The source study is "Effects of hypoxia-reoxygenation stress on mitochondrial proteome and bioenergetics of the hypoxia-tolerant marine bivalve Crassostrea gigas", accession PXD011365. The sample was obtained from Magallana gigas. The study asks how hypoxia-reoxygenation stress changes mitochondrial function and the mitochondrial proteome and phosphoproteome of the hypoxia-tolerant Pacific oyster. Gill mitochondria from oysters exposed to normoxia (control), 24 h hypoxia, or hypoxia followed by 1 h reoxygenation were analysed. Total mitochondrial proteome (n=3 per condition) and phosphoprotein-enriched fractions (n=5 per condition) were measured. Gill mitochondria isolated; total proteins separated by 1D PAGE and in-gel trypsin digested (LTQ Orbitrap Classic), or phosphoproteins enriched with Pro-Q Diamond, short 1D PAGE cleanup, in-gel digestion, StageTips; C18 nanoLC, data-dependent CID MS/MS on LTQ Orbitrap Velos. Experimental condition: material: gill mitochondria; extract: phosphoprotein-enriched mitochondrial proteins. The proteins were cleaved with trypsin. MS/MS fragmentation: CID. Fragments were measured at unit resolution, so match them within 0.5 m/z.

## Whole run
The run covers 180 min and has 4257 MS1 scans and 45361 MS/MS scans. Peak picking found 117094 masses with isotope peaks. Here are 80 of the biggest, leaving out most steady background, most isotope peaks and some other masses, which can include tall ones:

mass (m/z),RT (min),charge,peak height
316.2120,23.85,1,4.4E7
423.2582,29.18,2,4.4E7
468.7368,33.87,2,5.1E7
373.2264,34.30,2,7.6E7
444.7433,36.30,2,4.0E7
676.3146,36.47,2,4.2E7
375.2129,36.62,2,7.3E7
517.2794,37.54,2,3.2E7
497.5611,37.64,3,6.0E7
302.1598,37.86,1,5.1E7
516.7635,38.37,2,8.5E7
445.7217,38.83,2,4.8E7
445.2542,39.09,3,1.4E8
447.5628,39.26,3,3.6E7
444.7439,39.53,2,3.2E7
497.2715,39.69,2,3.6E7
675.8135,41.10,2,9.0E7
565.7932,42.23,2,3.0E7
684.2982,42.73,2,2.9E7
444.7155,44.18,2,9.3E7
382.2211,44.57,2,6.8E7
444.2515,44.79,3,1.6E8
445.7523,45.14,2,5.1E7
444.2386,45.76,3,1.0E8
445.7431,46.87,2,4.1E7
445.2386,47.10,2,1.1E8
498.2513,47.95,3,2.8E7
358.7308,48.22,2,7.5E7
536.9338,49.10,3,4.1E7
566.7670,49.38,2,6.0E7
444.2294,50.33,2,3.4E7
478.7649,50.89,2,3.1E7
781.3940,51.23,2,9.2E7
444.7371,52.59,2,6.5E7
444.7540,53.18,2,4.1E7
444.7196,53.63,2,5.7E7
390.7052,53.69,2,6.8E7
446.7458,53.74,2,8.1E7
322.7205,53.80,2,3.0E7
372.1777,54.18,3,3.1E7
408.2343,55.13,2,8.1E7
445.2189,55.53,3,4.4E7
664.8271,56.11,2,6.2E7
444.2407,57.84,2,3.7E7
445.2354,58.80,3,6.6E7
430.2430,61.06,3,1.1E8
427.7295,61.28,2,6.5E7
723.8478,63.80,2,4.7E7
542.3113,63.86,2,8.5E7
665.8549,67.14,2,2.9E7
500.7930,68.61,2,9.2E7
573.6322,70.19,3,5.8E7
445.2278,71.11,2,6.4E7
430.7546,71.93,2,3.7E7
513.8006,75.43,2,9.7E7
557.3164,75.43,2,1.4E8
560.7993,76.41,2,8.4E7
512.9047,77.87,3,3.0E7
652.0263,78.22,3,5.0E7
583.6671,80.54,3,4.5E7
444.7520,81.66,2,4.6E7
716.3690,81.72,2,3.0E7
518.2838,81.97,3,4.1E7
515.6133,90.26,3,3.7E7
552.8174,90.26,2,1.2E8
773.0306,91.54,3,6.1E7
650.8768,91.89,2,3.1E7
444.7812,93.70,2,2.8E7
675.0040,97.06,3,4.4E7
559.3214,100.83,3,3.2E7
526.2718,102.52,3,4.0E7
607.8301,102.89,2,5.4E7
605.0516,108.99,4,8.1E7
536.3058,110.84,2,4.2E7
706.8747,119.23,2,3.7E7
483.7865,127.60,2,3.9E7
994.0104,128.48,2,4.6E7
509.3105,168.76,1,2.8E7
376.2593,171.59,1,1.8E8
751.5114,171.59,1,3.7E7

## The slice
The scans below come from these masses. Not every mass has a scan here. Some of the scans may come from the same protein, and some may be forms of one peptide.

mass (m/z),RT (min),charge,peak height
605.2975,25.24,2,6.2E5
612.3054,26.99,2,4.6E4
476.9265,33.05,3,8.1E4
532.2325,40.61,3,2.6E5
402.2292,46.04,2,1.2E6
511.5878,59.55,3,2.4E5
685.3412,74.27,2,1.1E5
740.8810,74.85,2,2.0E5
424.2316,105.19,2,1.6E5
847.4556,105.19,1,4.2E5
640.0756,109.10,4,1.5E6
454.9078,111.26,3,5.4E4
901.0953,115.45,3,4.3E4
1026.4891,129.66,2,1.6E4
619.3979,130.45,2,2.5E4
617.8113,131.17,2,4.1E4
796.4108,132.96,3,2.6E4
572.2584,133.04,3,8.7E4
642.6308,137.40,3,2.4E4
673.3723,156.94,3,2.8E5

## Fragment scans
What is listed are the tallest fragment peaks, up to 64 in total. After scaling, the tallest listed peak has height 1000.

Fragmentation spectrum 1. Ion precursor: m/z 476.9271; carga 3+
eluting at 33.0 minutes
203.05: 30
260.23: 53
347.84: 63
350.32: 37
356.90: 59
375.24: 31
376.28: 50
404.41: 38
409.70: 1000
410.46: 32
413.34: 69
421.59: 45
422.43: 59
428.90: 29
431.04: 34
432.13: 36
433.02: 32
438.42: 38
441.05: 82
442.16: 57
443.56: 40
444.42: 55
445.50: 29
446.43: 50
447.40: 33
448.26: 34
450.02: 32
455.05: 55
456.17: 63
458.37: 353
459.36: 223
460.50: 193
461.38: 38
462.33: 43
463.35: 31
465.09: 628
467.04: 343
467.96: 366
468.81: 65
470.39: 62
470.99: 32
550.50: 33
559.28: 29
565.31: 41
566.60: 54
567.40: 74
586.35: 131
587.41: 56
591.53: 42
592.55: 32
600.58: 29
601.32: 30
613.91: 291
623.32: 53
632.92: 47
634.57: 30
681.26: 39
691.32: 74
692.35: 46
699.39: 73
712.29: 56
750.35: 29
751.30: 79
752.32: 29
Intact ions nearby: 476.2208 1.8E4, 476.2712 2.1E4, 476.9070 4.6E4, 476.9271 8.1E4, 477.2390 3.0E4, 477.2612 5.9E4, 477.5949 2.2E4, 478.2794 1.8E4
Peptide call: EKGQGTELQPLTK
Est. probability: 95%
From: receptor protein-tyrosine kinase (CGI_10028178, K1RK51, Magallana gigas)
What each peak is:
203.05: 30 ?
260.23: 53 ?
347.84: 63 ?
350.32: 37 ?
356.90: 59 ?
375.24: 31 ?
376.28: 50 ?
404.41: 38 ?
409.70: 1000 ?
410.46: 32 ?
413.34: 69 ?
421.59: 45 ?
422.43: 59 ?
428.90: 29 ?
431.04: 34 ?
432.13: 36 ?
433.02: 32 ?
438.42: 38 ?
441.05: 82 ?
442.16: 57 ?
443.56: 40 ?
444.42: 55 ?
445.50: 29 ?
446.43: 50 ?
447.40: 33 ?
448.26: 34 ?
450.02: 32 ?
455.05: 55 ?
456.17: 63 ?
458.37: 353 y4
459.36: 223 ?
460.50: 193 ?
461.38: 38 ?
462.33: 43 ?
463.35: 31 ?
465.09: 628 y8 2+
467.04: 343 ?
467.96: 366 ?
468.81: 65 ?
470.39: 62 ?
470.99: 32 ?
550.50: 33 ?
559.28: 29 ?
565.31: 41 ?
566.60: 54 ?
567.40: 74 ?
586.35: 131 y5 or y11 2+
587.41: 56 ?
591.53: 42 ?
592.55: 32 ?
600.58: 29 ?
601.32: 30 b6
613.91: 291 ?
623.32: 53 ?
632.92: 47 ?
634.57: 30 ?
681.26: 39 ?
691.32: 74 ?
692.35: 46 ?
699.39: 73 y6
712.29: 56 ?
750.35: 29 ?
751.30: 79 ?
752.32: 29 ?

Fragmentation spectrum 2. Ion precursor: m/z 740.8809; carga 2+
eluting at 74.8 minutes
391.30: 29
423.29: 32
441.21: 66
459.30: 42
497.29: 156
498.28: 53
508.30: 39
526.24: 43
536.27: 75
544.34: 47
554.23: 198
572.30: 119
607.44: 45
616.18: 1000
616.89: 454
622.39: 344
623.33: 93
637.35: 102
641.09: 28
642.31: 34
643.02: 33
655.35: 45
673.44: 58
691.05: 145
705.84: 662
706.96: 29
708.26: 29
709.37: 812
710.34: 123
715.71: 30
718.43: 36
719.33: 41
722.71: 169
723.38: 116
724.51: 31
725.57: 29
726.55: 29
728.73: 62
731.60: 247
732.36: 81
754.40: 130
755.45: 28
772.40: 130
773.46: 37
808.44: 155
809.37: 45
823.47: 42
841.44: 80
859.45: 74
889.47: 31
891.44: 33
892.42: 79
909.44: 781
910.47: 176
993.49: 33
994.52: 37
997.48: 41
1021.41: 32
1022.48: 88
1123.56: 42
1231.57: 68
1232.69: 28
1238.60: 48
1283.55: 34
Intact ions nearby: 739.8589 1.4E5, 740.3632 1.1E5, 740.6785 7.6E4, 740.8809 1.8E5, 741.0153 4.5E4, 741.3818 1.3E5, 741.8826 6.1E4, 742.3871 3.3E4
Peptide call: ELDTITVSPGYASK
Est. probability: 99%
From: protein kinase C (A0A8W8KLA2, Magallana gigas)
What each peak is:
391.30: 29 ?
423.29: 32 ?
441.21: 66 b4-H2O
459.30: 42 b4
497.29: 156 ?
498.28: 53 ?
508.30: 39 y5-NH3
526.24: 43 ?
536.27: 75 ?
544.34: 47 a5
554.23: 198 b5-H2O
572.30: 119 b5
607.44: 45 ?
616.18: 1000 ?
616.89: 454 ?
622.39: 344 y6
623.33: 93 y6 iso1
637.35: 102 ?
641.09: 28 ?
642.31: 34 ?
643.02: 33 ?
655.35: 45 b6-H2O
673.44: 58 b6
691.05: 145 ?
705.84: 662 ?
706.96: 29 ?
708.26: 29 ?
709.37: 812 y7
710.34: 123 y7 iso1
715.71: 30 ?
718.43: 36 ?
719.33: 41 ?
722.71: 169 ?
723.38: 116 ?
724.51: 31 ?
725.57: 29 ?
726.55: 29 ?
728.73: 62 ?
731.60: 247 ?
732.36: 81 ?
754.40: 130 b7-H2O
755.45: 28 b7-H2O iso1
772.40: 130 b7
773.46: 37 b7 iso1
808.44: 155 y8
809.37: 45 y8 iso1
823.47: 42 ?
841.44: 80 b8-H2O
859.45: 74 b8
889.47: 31 ?
891.44: 33 y9-H2O
892.42: 79 y9-NH3
909.44: 781 y9
910.47: 176 y9 iso1
993.49: 33 ?
994.52: 37 ?
997.48: 41 ?
1021.41: 32 ?
1022.48: 88 y10
1123.56: 42 y11
1231.57: 68 ?
1232.69: 28 ?
1238.60: 48 y12
1283.55: 34 ?

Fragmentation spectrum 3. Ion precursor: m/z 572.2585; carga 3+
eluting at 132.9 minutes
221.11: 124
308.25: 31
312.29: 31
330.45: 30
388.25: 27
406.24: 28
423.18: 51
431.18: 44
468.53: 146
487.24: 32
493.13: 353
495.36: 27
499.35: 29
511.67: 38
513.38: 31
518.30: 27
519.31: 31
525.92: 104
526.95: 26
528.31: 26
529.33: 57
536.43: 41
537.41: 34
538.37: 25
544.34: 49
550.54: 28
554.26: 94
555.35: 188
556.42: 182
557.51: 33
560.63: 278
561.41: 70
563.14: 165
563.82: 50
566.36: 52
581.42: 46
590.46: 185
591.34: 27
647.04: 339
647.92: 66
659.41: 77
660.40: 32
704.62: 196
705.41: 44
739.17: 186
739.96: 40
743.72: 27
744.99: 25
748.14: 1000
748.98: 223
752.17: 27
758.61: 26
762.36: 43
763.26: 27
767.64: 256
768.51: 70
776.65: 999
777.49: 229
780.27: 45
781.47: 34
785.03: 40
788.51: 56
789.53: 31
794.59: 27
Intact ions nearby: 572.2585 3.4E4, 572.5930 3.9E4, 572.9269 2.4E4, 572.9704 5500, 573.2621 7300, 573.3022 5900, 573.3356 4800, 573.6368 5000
Peptide call: YGSDLEDFEDLFHK
Est. probability: 99%
From: Novel STAND NTPase 3 domain-containing protein (A0A8W8JQM0, Magallana gigas)
What each peak is:
221.11: 124 b2
308.25: 31 b3
312.29: 31 ?
330.45: 30 ?
388.25: 27 ?
406.24: 28 ?
423.18: 51 b4
431.18: 44 ?
468.53: 146 y7 2+
487.24: 32 ?
493.13: 353 y12-H2O 3+
495.36: 27 ?
499.35: 29 ?
511.67: 38 ?
513.38: 31 ?
518.30: 27 ?
519.31: 31 ?
525.92: 104 y8 2+
526.95: 26 ?
528.31: 26 ?
529.33: 57 ?
536.43: 41 ?
537.41: 34 ?
538.37: 25 ?
544.34: 49 y4
550.54: 28 ?
554.26: 94 ?
555.35: 188 ?
556.42: 182 ?
557.51: 33 ?
560.63: 278 ?
561.41: 70 ?
563.14: 165 ?
563.82: 50 ?
566.36: 52 ?
581.42: 46 ?
590.46: 185 y9 2+
591.34: 27 ?
647.04: 339 y10 2+
647.92: 66 ?
659.41: 77 y5
660.40: 32 y5 iso1
704.62: 196 y11 2+
705.41: 44 ?
739.17: 186 y12-H2O 2+
739.96: 40 ?
743.72: 27 ?
744.99: 25 ?
748.14: 1000 y12 2+
748.98: 223 ?
752.17: 27 ?
758.61: 26 ?
762.36: 43 ?
763.26: 27 ?
767.64: 256 y13-H2O 2+
768.51: 70 ?
776.65: 999 y13 2+
777.49: 229 ?
780.27: 45 b7
781.47: 34 ?
785.03: 40 ?
788.51: 56 y6
789.53: 31 y6 iso1
794.59: 27 ?

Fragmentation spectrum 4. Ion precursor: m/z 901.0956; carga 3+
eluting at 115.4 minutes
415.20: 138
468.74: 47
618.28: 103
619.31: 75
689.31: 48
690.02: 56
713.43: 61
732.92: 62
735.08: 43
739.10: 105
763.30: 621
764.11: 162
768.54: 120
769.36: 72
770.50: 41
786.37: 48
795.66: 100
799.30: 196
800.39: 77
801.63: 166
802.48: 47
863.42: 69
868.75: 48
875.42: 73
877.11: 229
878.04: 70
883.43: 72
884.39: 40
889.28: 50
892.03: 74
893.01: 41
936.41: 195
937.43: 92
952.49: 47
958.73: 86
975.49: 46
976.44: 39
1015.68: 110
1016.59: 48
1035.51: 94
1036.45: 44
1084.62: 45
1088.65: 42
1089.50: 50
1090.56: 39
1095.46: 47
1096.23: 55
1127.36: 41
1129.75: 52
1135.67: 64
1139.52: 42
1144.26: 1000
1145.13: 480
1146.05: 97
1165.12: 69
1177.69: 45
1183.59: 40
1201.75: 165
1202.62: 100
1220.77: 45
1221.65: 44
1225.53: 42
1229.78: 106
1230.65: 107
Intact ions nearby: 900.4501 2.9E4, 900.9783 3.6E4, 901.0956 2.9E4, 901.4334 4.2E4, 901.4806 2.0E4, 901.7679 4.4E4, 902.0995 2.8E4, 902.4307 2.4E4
Peptide call: LGEDPC(cam)NYYIVGTALVHPEEAEPK
Est. probability: 99%
From: DNA damage-binding protein 1 (CGI_10005537, K1RKZ5, Magallana gigas)
What each peak is:
415.20: 138 b4
468.74: 47 ?
618.28: 103 ?
619.31: 75 ?
689.31: 48 y13 2+
690.02: 56 ?
713.43: 61 ?
732.92: 62 ?
735.08: 43 ?
739.10: 105 y14 2+
763.30: 621 y20 3+
764.11: 162 ?
768.54: 120 b14-H2O 2+
769.36: 72 ?
770.50: 41 ?
786.37: 48 ?
795.66: 100 y15 2+
799.30: 196 y7
800.39: 77 y7 iso1
801.63: 166 y21 3+
802.48: 47 ?
863.42: 69 ?
868.75: 48 ?
875.42: 73 ?
877.11: 229 y16 2+
878.04: 70 ?
883.43: 72 b16 2+
884.39: 40 ?
889.28: 50 ?
892.03: 74 ?
893.01: 41 ?
936.41: 195 y8
937.43: 92 y8 iso1
952.49: 47 ?
958.73: 86 y17 2+
975.49: 46 ?
976.44: 39 ?
1015.68: 110 y18 2+
1016.59: 48 ?
1035.51: 94 y9
1036.45: 44 y9 iso1
1084.62: 45 ?
1088.65: 42 ?
1089.50: 50 ?
1090.56: 39 ?
1095.46: 47 ?
1096.23: 55 ?
1127.36: 41 ?
1129.75: 52 b20 2+
1135.67: 64 ?
1139.52: 42 ?
1144.26: 1000 y20 2+
1145.13: 480 ?
1146.05: 97 ?
1165.12: 69 b21 2+
1177.69: 45 ?
1183.59: 40 ?
1201.75: 165 y21 2+
1202.62: 100 ?
1220.77: 45 ?
1221.65: 44 ?
1225.53: 42 b10
1229.78: 106 b22 2+
1230.65: 107 ?

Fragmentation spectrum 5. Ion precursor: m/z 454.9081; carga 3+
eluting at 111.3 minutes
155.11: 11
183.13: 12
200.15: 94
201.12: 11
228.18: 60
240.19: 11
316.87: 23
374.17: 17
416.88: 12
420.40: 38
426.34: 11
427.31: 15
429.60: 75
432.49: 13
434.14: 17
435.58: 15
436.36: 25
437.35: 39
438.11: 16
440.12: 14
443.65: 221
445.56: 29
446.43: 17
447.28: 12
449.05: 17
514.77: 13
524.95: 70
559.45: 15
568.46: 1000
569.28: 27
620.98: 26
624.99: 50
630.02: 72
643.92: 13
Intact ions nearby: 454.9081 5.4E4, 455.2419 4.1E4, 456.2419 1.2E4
Peptide call: NLSWDDLLMKK
Est. probability: 99%
From: protein kinase C (A0A8W8KLA2, Magallana gigas)
What each peak is:
155.11: 11 ?
183.13: 12 ?
200.15: 94 a2
201.12: 11 ?
228.18: 60 b2
240.19: 11 ?
316.87: 23 y5 2+
374.17: 17 ?
416.88: 12 ?
420.40: 38 ?
426.34: 11 ?
427.31: 15 ?
429.60: 75 ?
432.49: 13 ?
434.14: 17 ?
435.58: 15 ?
436.36: 25 ?
437.35: 39 ?
438.11: 16 ?
440.12: 14 ?
443.65: 221 ?
445.56: 29 ?
446.43: 17 ?
447.28: 12 ?
449.05: 17 ?
514.77: 13 ?
524.95: 70 y8 2+
559.45: 15 ?
568.46: 1000 y9 2+
569.28: 27 ?
620.98: 26 ?
624.99: 50 y10 2+
630.02: 72 ?
643.92: 13 ?

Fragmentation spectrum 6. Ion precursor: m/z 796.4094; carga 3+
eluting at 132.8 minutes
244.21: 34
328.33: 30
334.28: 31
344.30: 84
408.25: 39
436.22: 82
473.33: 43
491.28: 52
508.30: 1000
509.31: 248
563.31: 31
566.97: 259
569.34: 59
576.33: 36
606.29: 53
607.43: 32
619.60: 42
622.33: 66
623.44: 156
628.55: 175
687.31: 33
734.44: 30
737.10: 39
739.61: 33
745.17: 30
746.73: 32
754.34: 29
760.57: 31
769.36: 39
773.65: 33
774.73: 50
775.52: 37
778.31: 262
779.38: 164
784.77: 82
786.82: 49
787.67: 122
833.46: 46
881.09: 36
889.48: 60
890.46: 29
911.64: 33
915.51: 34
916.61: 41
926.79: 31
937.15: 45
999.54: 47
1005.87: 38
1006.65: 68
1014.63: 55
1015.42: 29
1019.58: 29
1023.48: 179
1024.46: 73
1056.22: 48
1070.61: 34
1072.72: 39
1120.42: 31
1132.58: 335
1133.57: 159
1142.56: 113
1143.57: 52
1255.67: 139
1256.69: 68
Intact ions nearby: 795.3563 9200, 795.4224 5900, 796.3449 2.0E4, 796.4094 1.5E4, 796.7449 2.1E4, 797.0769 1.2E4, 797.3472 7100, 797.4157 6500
Peptide call: LLTNWGTEVQLPDSPITYDPK
Est. probability: 99%
From: receptor protein-tyrosine kinase (CGI_10028178, K1RK51, Magallana gigas)
What each peak is:
244.21: 34 y2
328.33: 30 b3
334.28: 31 ?
344.30: 84 ?
408.25: 39 ?
436.22: 82 ?
473.33: 43 ?
491.28: 52 ?
508.30: 1000 ?
509.31: 248 ?
563.31: 31 ?
566.97: 259 y10 2+
569.34: 59 ?
576.33: 36 ?
606.29: 53 y5-NH3
607.43: 32 ?
619.60: 42 ?
622.33: 66 ?
623.44: 156 y5 or y11 2+
628.55: 175 b11 2+ or b5
687.31: 33 y12 2+
734.44: 30 b13 2+
737.10: 39 y13 2+
739.61: 33 ?
745.17: 30 ?
746.73: 32 ?
754.34: 29 ?
760.57: 31 ?
769.36: 39 ?
773.65: 33 ?
774.73: 50 ?
775.52: 37 ?
778.31: 262 b14 2+
779.38: 164 ?
784.77: 82 ?
786.82: 49 ?
787.67: 122 ?
833.46: 46 y7
881.09: 36 ?
889.48: 60 ?
890.46: 29 ?
911.64: 33 ?
915.51: 34 b8
916.61: 41 ?
926.79: 31 ?
937.15: 45 ?
999.54: 47 ?
1005.87: 38 ?
1006.65: 68 ?
1014.63: 55 b9
1015.42: 29 ?
1019.58: 29 ?
1023.48: 179 ?
1024.46: 73 ?
1056.22: 48 ?
1070.61: 34 ?
1072.72: 39 ?
1120.42: 31 ?
1132.58: 335 y10
1133.57: 159 y10 iso1
1142.56: 113 b10
1143.57: 52 b10 iso1
1255.67: 139 b11
1256.69: 68 b11 iso1

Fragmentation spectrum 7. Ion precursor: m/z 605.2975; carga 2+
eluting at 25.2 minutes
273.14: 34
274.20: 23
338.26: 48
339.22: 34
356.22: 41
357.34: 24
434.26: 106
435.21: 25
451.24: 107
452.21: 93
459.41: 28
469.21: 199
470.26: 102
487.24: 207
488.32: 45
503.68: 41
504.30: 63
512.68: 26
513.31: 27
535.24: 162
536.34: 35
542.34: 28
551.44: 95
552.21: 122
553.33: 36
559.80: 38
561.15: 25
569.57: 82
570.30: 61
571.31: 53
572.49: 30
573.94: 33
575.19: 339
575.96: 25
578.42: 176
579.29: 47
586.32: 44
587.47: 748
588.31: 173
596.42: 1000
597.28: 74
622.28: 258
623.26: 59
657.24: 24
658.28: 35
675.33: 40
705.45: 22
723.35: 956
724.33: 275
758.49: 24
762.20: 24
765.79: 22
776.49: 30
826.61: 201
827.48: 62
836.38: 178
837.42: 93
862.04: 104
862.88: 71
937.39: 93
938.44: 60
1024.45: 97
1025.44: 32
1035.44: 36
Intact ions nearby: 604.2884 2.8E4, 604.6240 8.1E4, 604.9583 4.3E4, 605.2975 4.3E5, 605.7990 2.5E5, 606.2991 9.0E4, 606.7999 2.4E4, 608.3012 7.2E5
Peptide call: ANSTITSTC(cam)VR
Est. probability: 99%
From: Uncharacterized protein (A0A8W8M457, Magallana gigas)
What each peak is:
273.14: 34 b3
274.20: 23 y2
338.26: 48 ?
339.22: 34 ?
356.22: 41 b4-H2O
357.34: 24 ?
434.26: 106 y3
435.21: 25 y3 iso1
451.24: 107 ?
452.21: 93 ?
459.41: 28 ?
469.21: 199 b5-H2O or y8 2+
470.26: 102 ?
487.24: 207 b5
488.32: 45 b5 iso1
503.68: 41 ?
504.30: 63 ?
512.68: 26 ?
513.31: 27 ?
535.24: 162 y4
536.34: 35 y4 iso1
542.34: 28 ?
551.44: 95 ?
552.21: 122 ?
553.33: 36 ?
559.80: 38 ?
561.15: 25 ?
569.57: 82 ?
570.30: 61 b6-H2O
571.31: 53 ?
572.49: 30 ?
573.94: 33 ?
575.19: 339 ?
575.96: 25 ?
578.42: 176 ?
579.29: 47 ?
586.32: 44 ?
587.47: 748 ?
588.31: 173 b6
596.42: 1000 parent-H2O 2+
597.28: 74 ?
622.28: 258 y5
623.26: 59 y5 iso1
657.24: 24 b7-H2O
658.28: 35 b7-NH3
675.33: 40 b7
705.45: 22 ?
723.35: 956 y6
724.33: 275 y6 iso1
758.49: 24 ?
762.20: 24 ?
765.79: 22 ?
776.49: 30 b8
826.61: 201 ?
827.48: 62 ?
836.38: 178 y7
837.42: 93 y7 iso1
862.04: 104 ?
862.88: 71 ?
937.39: 93 y8
938.44: 60 y8 iso1
1024.45: 97 y9
1025.44: 32 y9 iso1
1035.44: 36 b10

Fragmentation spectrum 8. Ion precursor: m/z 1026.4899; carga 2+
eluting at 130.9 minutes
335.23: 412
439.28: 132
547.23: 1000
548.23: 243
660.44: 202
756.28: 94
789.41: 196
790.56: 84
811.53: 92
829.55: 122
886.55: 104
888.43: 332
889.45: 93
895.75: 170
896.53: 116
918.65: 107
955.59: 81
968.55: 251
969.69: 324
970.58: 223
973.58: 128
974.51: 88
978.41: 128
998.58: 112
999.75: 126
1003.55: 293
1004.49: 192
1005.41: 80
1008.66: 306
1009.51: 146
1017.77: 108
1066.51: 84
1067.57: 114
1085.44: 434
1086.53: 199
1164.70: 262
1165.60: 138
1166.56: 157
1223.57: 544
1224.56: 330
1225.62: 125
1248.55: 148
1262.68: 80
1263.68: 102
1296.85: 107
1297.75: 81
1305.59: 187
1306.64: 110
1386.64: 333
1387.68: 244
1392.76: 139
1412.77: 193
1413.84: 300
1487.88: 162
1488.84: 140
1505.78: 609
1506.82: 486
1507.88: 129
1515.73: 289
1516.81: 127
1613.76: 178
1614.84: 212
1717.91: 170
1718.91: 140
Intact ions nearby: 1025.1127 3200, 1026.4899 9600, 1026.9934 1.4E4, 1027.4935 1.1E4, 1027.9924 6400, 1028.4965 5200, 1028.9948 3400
Peptide call: LPLN(deam)GGLYGYDVEIPDC(cam)R
Est. probability: 95%
From: Uncharacterized protein (A0A8W8M457, Magallana gigas)
What each peak is:
335.23: 412 y2
439.28: 132 b4
547.23: 1000 y4
548.23: 243 y4 iso1
660.44: 202 y5
756.28: 94 ?
789.41: 196 y6
790.56: 84 y6 iso1
811.53: 92 b8-H2O
829.55: 122 b8
886.55: 104 b9
888.43: 332 y7
889.45: 93 y7 iso1
895.75: 170 ?
896.53: 116 ?
918.65: 107 ?
955.59: 81 ?
968.55: 251 ?
969.69: 324 ?
970.58: 223 ?
973.58: 128 ?
974.51: 88 ?
978.41: 128 ?
998.58: 112 ?
999.75: 126 ?
1003.55: 293 y8
1004.49: 192 y8 iso1
1005.41: 80 ?
1008.66: 306 ?
1009.51: 146 ?
1017.77: 108 parent-H2O 2+
1066.51: 84 ?
1067.57: 114 ?
1085.44: 434 ?
1086.53: 199 ?
1164.70: 262 b11
1165.60: 138 b11 iso1
1166.56: 157 y9
1223.57: 544 y10
1224.56: 330 y10 iso1
1225.62: 125 ?
1248.55: 148 ?
1262.68: 80 ?
1263.68: 102 b12
1296.85: 107 ?
1297.75: 81 ?
1305.59: 187 ?
1306.64: 110 ?
1386.64: 333 y11
1387.68: 244 y11 iso1
1392.76: 139 b13
1412.77: 193 ?
1413.84: 300 ?
1487.88: 162 b14-H2O
1488.84: 140 b14-H2O iso1
1505.78: 609 b14
1506.82: 486 b14 iso1
1507.88: 129 ?
1515.73: 289 ?
1516.81: 127 ?
1613.76: 178 y14
1614.84: 212 y14 iso1
1717.91: 170 b16
1718.91: 140 b16 iso1

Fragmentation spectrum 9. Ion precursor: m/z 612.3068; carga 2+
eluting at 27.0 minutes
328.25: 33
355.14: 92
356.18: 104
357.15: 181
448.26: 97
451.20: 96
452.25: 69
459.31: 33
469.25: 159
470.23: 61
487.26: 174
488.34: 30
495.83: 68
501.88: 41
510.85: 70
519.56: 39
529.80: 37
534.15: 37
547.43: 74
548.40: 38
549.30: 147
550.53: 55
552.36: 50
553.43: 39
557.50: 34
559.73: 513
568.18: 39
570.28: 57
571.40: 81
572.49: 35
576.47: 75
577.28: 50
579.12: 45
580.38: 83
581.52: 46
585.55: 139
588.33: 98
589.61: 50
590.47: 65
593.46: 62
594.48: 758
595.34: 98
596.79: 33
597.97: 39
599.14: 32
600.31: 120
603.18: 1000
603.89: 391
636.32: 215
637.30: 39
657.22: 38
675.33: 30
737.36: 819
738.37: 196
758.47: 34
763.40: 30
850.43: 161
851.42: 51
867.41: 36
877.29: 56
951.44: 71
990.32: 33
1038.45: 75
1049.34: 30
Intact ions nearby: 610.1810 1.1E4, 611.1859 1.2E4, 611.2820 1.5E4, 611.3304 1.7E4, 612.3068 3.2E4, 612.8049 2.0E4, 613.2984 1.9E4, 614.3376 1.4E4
Against scan 7, this peptide measures about 14.02 Da heavier. Recurring here: scan 7's b5, b6 and b7. Moved by the same mass: scan 7's y3 to 448.26, y4 to 549.30, y5 to 636.32, y6 to 737.36, y7 to 850.43.
Peptide call: ANSTITSTC(pam)VR
Est. probability: 70%
From: Uncharacterized protein (A0A8W8M457, Magallana gigas), if the peptide is right
What each peak is:
328.25: 33 ?
355.14: 92 ?
356.18: 104 b4-H2O
357.15: 181 b4-NH3
448.26: 97 y3
451.20: 96 ?
452.25: 69 ?
459.31: 33 ?
469.25: 159 b5-H2O
470.23: 61 ?
487.26: 174 b5
488.34: 30 b5 iso1
495.83: 68 ?
501.88: 41 ?
510.85: 70 ?
519.56: 39 ?
529.80: 37 ?
534.15: 37 ?
547.43: 74 ?
548.40: 38 ?
549.30: 147 y4
550.53: 55 ?
552.36: 50 ?
553.43: 39 ?
557.50: 34 ?
559.73: 513 ?
568.18: 39 ?
570.28: 57 b6-H2O
571.40: 81 ?
572.49: 35 ?
576.47: 75 ?
577.28: 50 ?
579.12: 45 ?
580.38: 83 ?
581.52: 46 ?
585.55: 139 ?
588.33: 98 b6
589.61: 50 ?
590.47: 65 ?
593.46: 62 ?
594.48: 758 ?
595.34: 98 ?
596.79: 33 ?
597.97: 39 ?
599.14: 32 ?
600.31: 120 ?
603.18: 1000 parent-H2O 2+
603.89: 391 ?
636.32: 215 y5
637.30: 39 y5 iso1
657.22: 38 ?
675.33: 30 b7
737.36: 819 y6
738.37: 196 y6 iso1
758.47: 34 b8-H2O
763.40: 30 ?
850.43: 161 y7
851.42: 51 y7 iso1
867.41: 36 ?
877.29: 56 ?
951.44: 71 y8
990.32: 33 ?
1038.45: 75 y9
1049.34: 30 ?

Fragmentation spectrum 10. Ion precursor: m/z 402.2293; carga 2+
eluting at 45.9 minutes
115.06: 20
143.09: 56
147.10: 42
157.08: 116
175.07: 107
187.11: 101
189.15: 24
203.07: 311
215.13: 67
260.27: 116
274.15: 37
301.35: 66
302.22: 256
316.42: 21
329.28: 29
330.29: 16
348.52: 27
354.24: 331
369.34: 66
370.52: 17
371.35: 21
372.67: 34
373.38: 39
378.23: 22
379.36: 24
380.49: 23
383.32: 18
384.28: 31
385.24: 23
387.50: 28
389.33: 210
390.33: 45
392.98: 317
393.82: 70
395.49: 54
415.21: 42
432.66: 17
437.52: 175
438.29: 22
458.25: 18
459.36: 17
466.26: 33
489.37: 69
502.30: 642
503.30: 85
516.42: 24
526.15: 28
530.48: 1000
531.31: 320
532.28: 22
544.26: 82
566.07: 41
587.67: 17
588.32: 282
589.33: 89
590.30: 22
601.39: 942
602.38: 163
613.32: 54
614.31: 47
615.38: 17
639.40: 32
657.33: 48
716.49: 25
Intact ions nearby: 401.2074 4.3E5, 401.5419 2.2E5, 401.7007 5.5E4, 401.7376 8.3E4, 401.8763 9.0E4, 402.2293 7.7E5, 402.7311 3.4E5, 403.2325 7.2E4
Peptide call: SDVIEIK
Est. probability: 95%
From: Uncharacterized protein (A0A8W8M457, Magallana gigas)
What each peak is:
115.06: 20 ?
143.09: 56 ?
147.10: 42 y1
157.08: 116 ?
175.07: 107 a2
187.11: 101 ?
189.15: 24 ?
203.07: 311 b2
215.13: 67 ?
260.27: 116 y2
274.15: 37 a3
301.35: 66 ?
302.22: 256 b3
316.42: 21 ?
329.28: 29 ?
330.29: 16 ?
348.52: 27 ?
354.24: 331 ?
369.34: 66 ?
370.52: 17 ?
371.35: 21 ?
372.67: 34 ?
373.38: 39 ?
378.23: 22 ?
379.36: 24 ?
380.49: 23 ?
383.32: 18 ?
384.28: 31 ?
385.24: 23 ?
387.50: 28 ?
389.33: 210 y3
390.33: 45 y3 iso1
392.98: 317 parent-H2O 2+
393.82: 70 ?
395.49: 54 ?
415.21: 42 b4
432.66: 17 ?
437.52: 175 ?
438.29: 22 ?
458.25: 18 ?
459.36: 17 ?
466.26: 33 ?
489.37: 69 ?
502.30: 642 y4
503.30: 85 y4 iso1
516.42: 24 ?
526.15: 28 ?
530.48: 1000 ?
531.31: 320 ?
532.28: 22 ?
544.26: 82 b5
566.07: 41 ?
587.67: 17 ?
588.32: 282 ?
589.33: 89 ?
590.30: 22 ?
601.39: 942 y5
602.38: 163 y5 iso1
613.32: 54 ?
614.31: 47 ?
615.38: 17 ?
639.40: 32 b6-H2O
657.33: 48 b6
716.49: 25 y6

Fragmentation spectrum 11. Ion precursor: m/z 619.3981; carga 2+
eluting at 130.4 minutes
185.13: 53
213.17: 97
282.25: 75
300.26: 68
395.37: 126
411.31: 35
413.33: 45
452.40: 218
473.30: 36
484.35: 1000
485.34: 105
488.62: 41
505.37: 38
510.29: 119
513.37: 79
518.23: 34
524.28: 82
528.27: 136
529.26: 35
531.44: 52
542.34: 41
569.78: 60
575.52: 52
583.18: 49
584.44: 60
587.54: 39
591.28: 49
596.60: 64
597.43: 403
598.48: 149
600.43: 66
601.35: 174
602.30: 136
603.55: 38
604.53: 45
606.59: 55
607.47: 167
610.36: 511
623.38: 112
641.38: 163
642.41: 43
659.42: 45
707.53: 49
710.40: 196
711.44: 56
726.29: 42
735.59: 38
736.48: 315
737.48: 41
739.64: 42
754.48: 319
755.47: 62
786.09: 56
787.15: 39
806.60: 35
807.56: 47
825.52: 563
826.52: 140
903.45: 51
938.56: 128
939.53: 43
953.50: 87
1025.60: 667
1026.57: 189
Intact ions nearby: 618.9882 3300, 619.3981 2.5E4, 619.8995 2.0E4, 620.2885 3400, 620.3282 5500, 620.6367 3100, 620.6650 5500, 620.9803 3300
Peptide call: VISIDLLPIVR
Est. probability: 99%
From: rRNA methyltransferase 2, mitochondrial (CGI_10009815, K1PYK1, Magallana gigas)
What each peak is:
185.13: 53 a2
213.17: 97 b2
282.25: 75 b3-H2O
300.26: 68 b3
395.37: 126 b4-H2O
411.31: 35 ?
413.33: 45 ?
452.40: 218 ?
473.30: 36 ?
484.35: 1000 y4
485.34: 105 y4 iso1
488.62: 41 ?
505.37: 38 ?
510.29: 119 b5-H2O
513.37: 79 y9 2+
518.23: 34 ?
524.28: 82 ?
528.27: 136 b5
529.26: 35 b5 iso1
531.44: 52 ?
542.34: 41 ?
569.78: 60 ?
575.52: 52 ?
583.18: 49 ?
584.44: 60 ?
587.54: 39 ?
591.28: 49 ?
596.60: 64 ?
597.43: 403 y5
598.48: 149 y5 iso1
600.43: 66 ?
601.35: 174 ?
602.30: 136 ?
603.55: 38 ?
604.53: 45 ?
606.59: 55 ?
607.47: 167 ?
610.36: 511 parent-H2O 2+
623.38: 112 b6-H2O
641.38: 163 b6
642.41: 43 b6 iso1
659.42: 45 ?
707.53: 49 ?
710.40: 196 y6
711.44: 56 y6 iso1
726.29: 42 ?
735.59: 38 ?
736.48: 315 b7-H2O
737.48: 41 b7-H2O iso1
739.64: 42 ?
754.48: 319 b7
755.47: 62 b7 iso1
786.09: 56 ?
787.15: 39 ?
806.60: 35 ?
807.56: 47 y7-H2O
825.52: 563 y7
826.52: 140 y7 iso1
903.45: 51 ?
938.56: 128 y8
939.53: 43 y8 iso1
953.50: 87 ?
1025.60: 667 y9
1026.57: 189 y9 iso1

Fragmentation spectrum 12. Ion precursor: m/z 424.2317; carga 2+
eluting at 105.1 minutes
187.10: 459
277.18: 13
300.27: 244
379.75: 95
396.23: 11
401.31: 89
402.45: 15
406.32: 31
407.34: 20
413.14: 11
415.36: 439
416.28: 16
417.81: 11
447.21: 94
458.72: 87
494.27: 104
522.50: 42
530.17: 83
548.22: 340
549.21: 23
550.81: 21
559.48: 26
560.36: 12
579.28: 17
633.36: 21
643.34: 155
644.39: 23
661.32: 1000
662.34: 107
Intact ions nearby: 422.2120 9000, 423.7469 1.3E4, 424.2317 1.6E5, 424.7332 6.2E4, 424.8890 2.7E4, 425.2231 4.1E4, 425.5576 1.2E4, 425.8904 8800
Peptide call: IGEFTLPA
Est. probability: 99%
From: Uncharacterized protein (A0A8W8M457, Magallana gigas)
What each peak is:
187.10: 459 y2
277.18: 13 ?
300.27: 244 y3 or b3
379.75: 95 ?
396.23: 11 ?
401.31: 89 y4
402.45: 15 y4 iso1
406.32: 31 ?
407.34: 20 ?
413.14: 11 ?
415.36: 439 parent-H2O 2+
416.28: 16 ?
417.81: 11 ?
447.21: 94 b4
458.72: 87 ?
494.27: 104 ?
522.50: 42 ?
530.17: 83 b5-H2O or y5-H2O
548.22: 340 y5 or b5
549.21: 23 ?
550.81: 21 ?
559.48: 26 ?
560.36: 12 ?
579.28: 17 ?
633.36: 21 a6
643.34: 155 b6-H2O
644.39: 23 b6-H2O iso1
661.32: 1000 b6
662.34: 107 b6 iso1

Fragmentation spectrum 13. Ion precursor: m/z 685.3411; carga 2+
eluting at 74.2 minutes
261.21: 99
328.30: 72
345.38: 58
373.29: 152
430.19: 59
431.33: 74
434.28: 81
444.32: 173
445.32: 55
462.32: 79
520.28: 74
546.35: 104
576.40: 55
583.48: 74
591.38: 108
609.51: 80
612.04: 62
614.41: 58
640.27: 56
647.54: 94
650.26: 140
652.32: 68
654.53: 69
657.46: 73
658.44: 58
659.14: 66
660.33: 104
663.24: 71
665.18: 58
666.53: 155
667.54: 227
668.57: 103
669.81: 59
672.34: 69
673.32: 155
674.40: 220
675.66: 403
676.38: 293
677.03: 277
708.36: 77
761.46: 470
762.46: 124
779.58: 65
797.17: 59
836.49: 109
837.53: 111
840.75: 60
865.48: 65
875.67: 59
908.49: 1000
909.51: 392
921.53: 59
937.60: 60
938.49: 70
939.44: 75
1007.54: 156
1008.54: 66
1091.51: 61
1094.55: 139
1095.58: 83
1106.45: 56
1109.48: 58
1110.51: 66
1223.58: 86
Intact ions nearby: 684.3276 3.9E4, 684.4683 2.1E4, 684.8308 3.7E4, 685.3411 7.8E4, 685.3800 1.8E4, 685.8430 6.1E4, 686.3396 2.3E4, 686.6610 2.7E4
Peptide call: FGASVFSQDAVNK
Est. probability: 99%
From: Novel STAND NTPase 3 domain-containing protein (CGI_10000687, K1PVV3, Magallana gigas)
What each peak is:
261.21: 99 y2
328.30: 72 ?
345.38: 58 ?
373.29: 152 ?
430.19: 59 ?
431.33: 74 y4
434.28: 81 a5
444.32: 173 b5-H2O
445.32: 55 b5-H2O iso1
462.32: 79 b5
520.28: 74 ?
546.35: 104 y5
576.40: 55 ?
583.48: 74 y11 2+
591.38: 108 b6-H2O
609.51: 80 ?
612.04: 62 y12 2+
614.41: 58 ?
640.27: 56 ?
647.54: 94 ?
650.26: 140 ?
652.32: 68 ?
654.53: 69 ?
657.46: 73 y6-NH3
658.44: 58 ?
659.14: 66 ?
660.33: 104 ?
663.24: 71 ?
665.18: 58 ?
666.53: 155 ?
667.54: 227 ?
668.57: 103 ?
669.81: 59 ?
672.34: 69 ?
673.32: 155 ?
674.40: 220 y6
675.66: 403 ?
676.38: 293 parent-H2O 2+
677.03: 277 ?
708.36: 77 ?
761.46: 470 y7
762.46: 124 y7 iso1
779.58: 65 ?
797.17: 59 ?
836.49: 109 ?
837.53: 111 ?
840.75: 60 ?
865.48: 65 ?
875.67: 59 ?
908.49: 1000 y8
909.51: 392 y8 iso1
921.53: 59 b9-H2O
937.60: 60 ?
938.49: 70 ?
939.44: 75 b9
1007.54: 156 y9
1008.54: 66 y9 iso1
1091.51: 61 b11-H2O
1094.55: 139 y10
1095.58: 83 y10 iso1
1106.45: 56 ?
1109.48: 58 b11
1110.51: 66 ?
1223.58: 86 b12

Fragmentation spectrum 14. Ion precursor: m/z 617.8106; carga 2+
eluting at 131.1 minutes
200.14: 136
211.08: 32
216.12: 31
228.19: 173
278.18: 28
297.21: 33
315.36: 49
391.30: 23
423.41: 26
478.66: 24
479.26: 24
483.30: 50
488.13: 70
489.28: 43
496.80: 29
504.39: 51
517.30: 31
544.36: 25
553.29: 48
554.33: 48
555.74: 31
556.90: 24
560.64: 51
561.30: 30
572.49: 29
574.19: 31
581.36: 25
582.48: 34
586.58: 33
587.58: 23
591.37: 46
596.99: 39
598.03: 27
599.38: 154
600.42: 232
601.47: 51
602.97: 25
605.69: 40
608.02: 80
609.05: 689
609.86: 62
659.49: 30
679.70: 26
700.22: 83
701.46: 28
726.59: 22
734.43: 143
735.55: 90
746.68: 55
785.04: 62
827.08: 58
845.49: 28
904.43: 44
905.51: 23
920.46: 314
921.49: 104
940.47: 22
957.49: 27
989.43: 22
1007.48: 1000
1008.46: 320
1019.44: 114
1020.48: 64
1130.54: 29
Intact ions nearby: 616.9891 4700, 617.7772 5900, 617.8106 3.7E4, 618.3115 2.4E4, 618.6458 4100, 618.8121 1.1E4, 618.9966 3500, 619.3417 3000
Peptide call: NLSWDDLLMK
Est. probability: 99%
From: protein kinase C (A0A8W8KLA2, Magallana gigas)
What each peak is:
200.14: 136 a2
211.08: 32 b2-NH3
216.12: 31 ?
228.19: 173 b2
278.18: 28 y2
297.21: 33 b3-H2O
315.36: 49 b3
391.30: 23 y3
423.41: 26 ?
478.66: 24 ?
479.26: 24 ?
483.30: 50 b4-H2O
488.13: 70 ?
489.28: 43 ?
496.80: 29 ?
504.39: 51 y4
517.30: 31 ?
544.36: 25 ?
553.29: 48 ?
554.33: 48 ?
555.74: 31 ?
556.90: 24 ?
560.64: 51 ?
561.30: 30 ?
572.49: 29 ?
574.19: 31 ?
581.36: 25 ?
582.48: 34 ?
586.58: 33 ?
587.58: 23 ?
591.37: 46 ?
596.99: 39 ?
598.03: 27 ?
599.38: 154 b5-NH3
600.42: 232 ?
601.47: 51 ?
602.97: 25 ?
605.69: 40 ?
608.02: 80 ?
609.05: 689 parent-H2O 2+
609.86: 62 ?
659.49: 30 ?
679.70: 26 ?
700.22: 83 ?
701.46: 28 ?
726.59: 22 ?
734.43: 143 y6
735.55: 90 ?
746.68: 55 ?
785.04: 62 ?
827.08: 58 ?
845.49: 28 ?
904.43: 44 ?
905.51: 23 ?
920.46: 314 y7
921.49: 104 y7 iso1
940.47: 22 b8-NH3
957.49: 27 b8
989.43: 22 y8-H2O
1007.48: 1000 y8
1008.46: 320 y8 iso1
1019.44: 114 ?
1020.48: 64 ?
1130.54: 29 ?

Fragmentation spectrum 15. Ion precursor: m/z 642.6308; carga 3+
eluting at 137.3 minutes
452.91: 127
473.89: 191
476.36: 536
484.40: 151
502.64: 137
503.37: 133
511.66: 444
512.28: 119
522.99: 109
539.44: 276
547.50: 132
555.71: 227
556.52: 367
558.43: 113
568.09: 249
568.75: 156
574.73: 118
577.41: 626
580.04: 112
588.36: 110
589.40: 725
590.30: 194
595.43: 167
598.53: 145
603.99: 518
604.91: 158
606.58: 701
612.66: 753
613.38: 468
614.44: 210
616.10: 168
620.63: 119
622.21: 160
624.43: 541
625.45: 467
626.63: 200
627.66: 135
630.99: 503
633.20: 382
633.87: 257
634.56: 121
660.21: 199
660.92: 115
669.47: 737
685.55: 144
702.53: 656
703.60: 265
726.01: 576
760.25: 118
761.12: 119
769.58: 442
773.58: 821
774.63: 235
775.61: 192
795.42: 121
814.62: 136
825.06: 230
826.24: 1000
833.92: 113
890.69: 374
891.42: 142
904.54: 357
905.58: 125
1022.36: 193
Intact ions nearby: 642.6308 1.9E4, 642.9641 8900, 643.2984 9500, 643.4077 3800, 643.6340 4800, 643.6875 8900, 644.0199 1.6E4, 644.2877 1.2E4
Peptide call: DC(cam)TDRDQMMALLSELK
Est. probability: 99%
From: receptor protein-tyrosine kinase (CGI_10028178, K1RK51, Magallana gigas)
What each peak is:
452.91: 127 y8 2+
473.89: 191 ?
476.36: 536 y4
484.40: 151 ?
502.64: 137 ?
503.37: 133 ?
511.66: 444 ?
512.28: 119 ?
522.99: 109 ?
539.44: 276 ?
547.50: 132 ?
555.71: 227 ?
556.52: 367 ?
558.43: 113 ?
568.09: 249 ?
568.75: 156 ?
574.73: 118 ?
577.41: 626 b9 2+
580.04: 112 ?
588.36: 110 ?
589.40: 725 y5
590.30: 194 y5 iso1
595.43: 167 ?
598.53: 145 ?
603.99: 518 ?
604.91: 158 ?
606.58: 701 ?
612.66: 753 b10 2+
613.38: 468 ?
614.44: 210 ?
616.10: 168 ?
620.63: 119 ?
622.21: 160 ?
624.43: 541 ?
625.45: 467 ?
626.63: 200 ?
627.66: 135 ?
630.99: 503 ?
633.20: 382 ?
633.87: 257 ?
634.56: 121 ?
660.21: 199 ?
660.92: 115 ?
669.47: 737 b11 2+
685.55: 144 ?
702.53: 656 y6
703.60: 265 y6 iso1
726.01: 576 b12 2+
760.25: 118 ?
761.12: 119 ?
769.58: 442 b13 2+
773.58: 821 y7
774.63: 235 y7 iso1
775.61: 192 ?
795.42: 121 ?
814.62: 136 ?
825.06: 230 ?
826.24: 1000 y14 2+
833.92: 113 b14 2+
890.69: 374 b15 2+
891.42: 142 b7
904.54: 357 y8
905.58: 125 y8 iso1
1022.36: 193 b8

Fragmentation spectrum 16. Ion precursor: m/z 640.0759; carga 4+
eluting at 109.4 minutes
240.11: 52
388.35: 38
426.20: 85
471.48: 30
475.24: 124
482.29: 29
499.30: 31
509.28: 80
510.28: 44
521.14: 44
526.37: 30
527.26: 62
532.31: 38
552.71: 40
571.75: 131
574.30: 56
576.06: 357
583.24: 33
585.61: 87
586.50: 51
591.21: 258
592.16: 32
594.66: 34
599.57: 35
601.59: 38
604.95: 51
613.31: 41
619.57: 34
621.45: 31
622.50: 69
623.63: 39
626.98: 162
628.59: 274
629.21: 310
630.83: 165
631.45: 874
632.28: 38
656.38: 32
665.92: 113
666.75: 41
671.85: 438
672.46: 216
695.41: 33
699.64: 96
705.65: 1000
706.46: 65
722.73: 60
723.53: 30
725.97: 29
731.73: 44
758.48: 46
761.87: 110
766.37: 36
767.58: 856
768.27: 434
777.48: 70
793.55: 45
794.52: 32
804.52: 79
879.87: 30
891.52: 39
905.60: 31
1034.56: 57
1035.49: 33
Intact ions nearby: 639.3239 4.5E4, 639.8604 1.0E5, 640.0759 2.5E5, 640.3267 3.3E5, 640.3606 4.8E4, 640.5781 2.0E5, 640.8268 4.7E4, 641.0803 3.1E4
Peptide call: no peptide assigned

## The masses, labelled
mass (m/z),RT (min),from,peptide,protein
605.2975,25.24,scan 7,ANSTITSTC(cam)VR,Uncharacterized protein (A0A8W8M457)
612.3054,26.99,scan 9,ANSTITSTC(pam)VR (uncertain),"Uncharacterized protein (A0A8W8M457), if the peptide is right"
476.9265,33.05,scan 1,EKGQGTELQPLTK,receptor protein-tyrosine kinase (K1RK51)
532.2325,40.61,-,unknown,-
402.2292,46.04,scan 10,SDVIEIK,Uncharacterized protein (A0A8W8M457)
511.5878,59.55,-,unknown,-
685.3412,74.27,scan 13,FGASVFSQDAVNK,Novel STAND NTPase 3 domain-containing protein (K1PVV3)
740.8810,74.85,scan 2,ELDTITVSPGYASK,protein kinase C (A0A8W8KLA2)
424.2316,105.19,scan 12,IGEFTLPA,Uncharacterized protein (A0A8W8M457)
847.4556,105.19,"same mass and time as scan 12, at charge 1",IGEFTLPA,Uncharacterized protein (A0A8W8M457)
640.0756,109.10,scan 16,unknown,-
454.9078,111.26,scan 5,NLSWDDLLMKK,protein kinase C (A0A8W8KLA2)
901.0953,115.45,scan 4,LGEDPC(cam)NYYIVGTALVHPEEAEPK,DNA damage-binding protein 1 (K1RKZ5)
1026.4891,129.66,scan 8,LPLN(deam)GGLYGYDVEIPDC(cam)R,Uncharacterized protein (A0A8W8M457)
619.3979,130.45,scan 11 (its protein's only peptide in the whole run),VISIDLLPIVR,"rRNA methyltransferase 2, mitochondrial (K1PYK1) (rests on one peptide)"
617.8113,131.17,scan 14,NLSWDDLLMK,protein kinase C (A0A8W8KLA2)
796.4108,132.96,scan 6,LLTNWGTEVQLPDSPITYDPK,receptor protein-tyrosine kinase (K1RK51)
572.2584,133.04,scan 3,YGSDLEDFEDLFHK,Novel STAND NTPase 3 domain-containing protein (A0A8W8JQM0)
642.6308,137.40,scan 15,DC(cam)TDRDQMMALLSELK,receptor protein-tyrosine kinase (K1RK51)
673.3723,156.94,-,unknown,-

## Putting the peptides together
- Scans 1, 6 and 15: 3 peptides of receptor protein-tyrosine kinase (CGI_10028178, K1RK51, Magallana gigas). These scans cover residues 268-288, 882-897 and 1236-1248 of its 1358 residues.
- Scans 2, 5 and 14: 3 peptides of protein kinase C (A0A8W8KLA2, Magallana gigas). These scans cover residues 294-307 and 939-949 of its 1005 residues.
- Scans 7, 8, 10 and 12: 4 peptides of Uncharacterized protein (A0A8W8M457, Magallana gigas). These scans cover residues 86-96, 99-116, 129-135 and 139-146 of its 146 residues. Scan 9 may belong here too.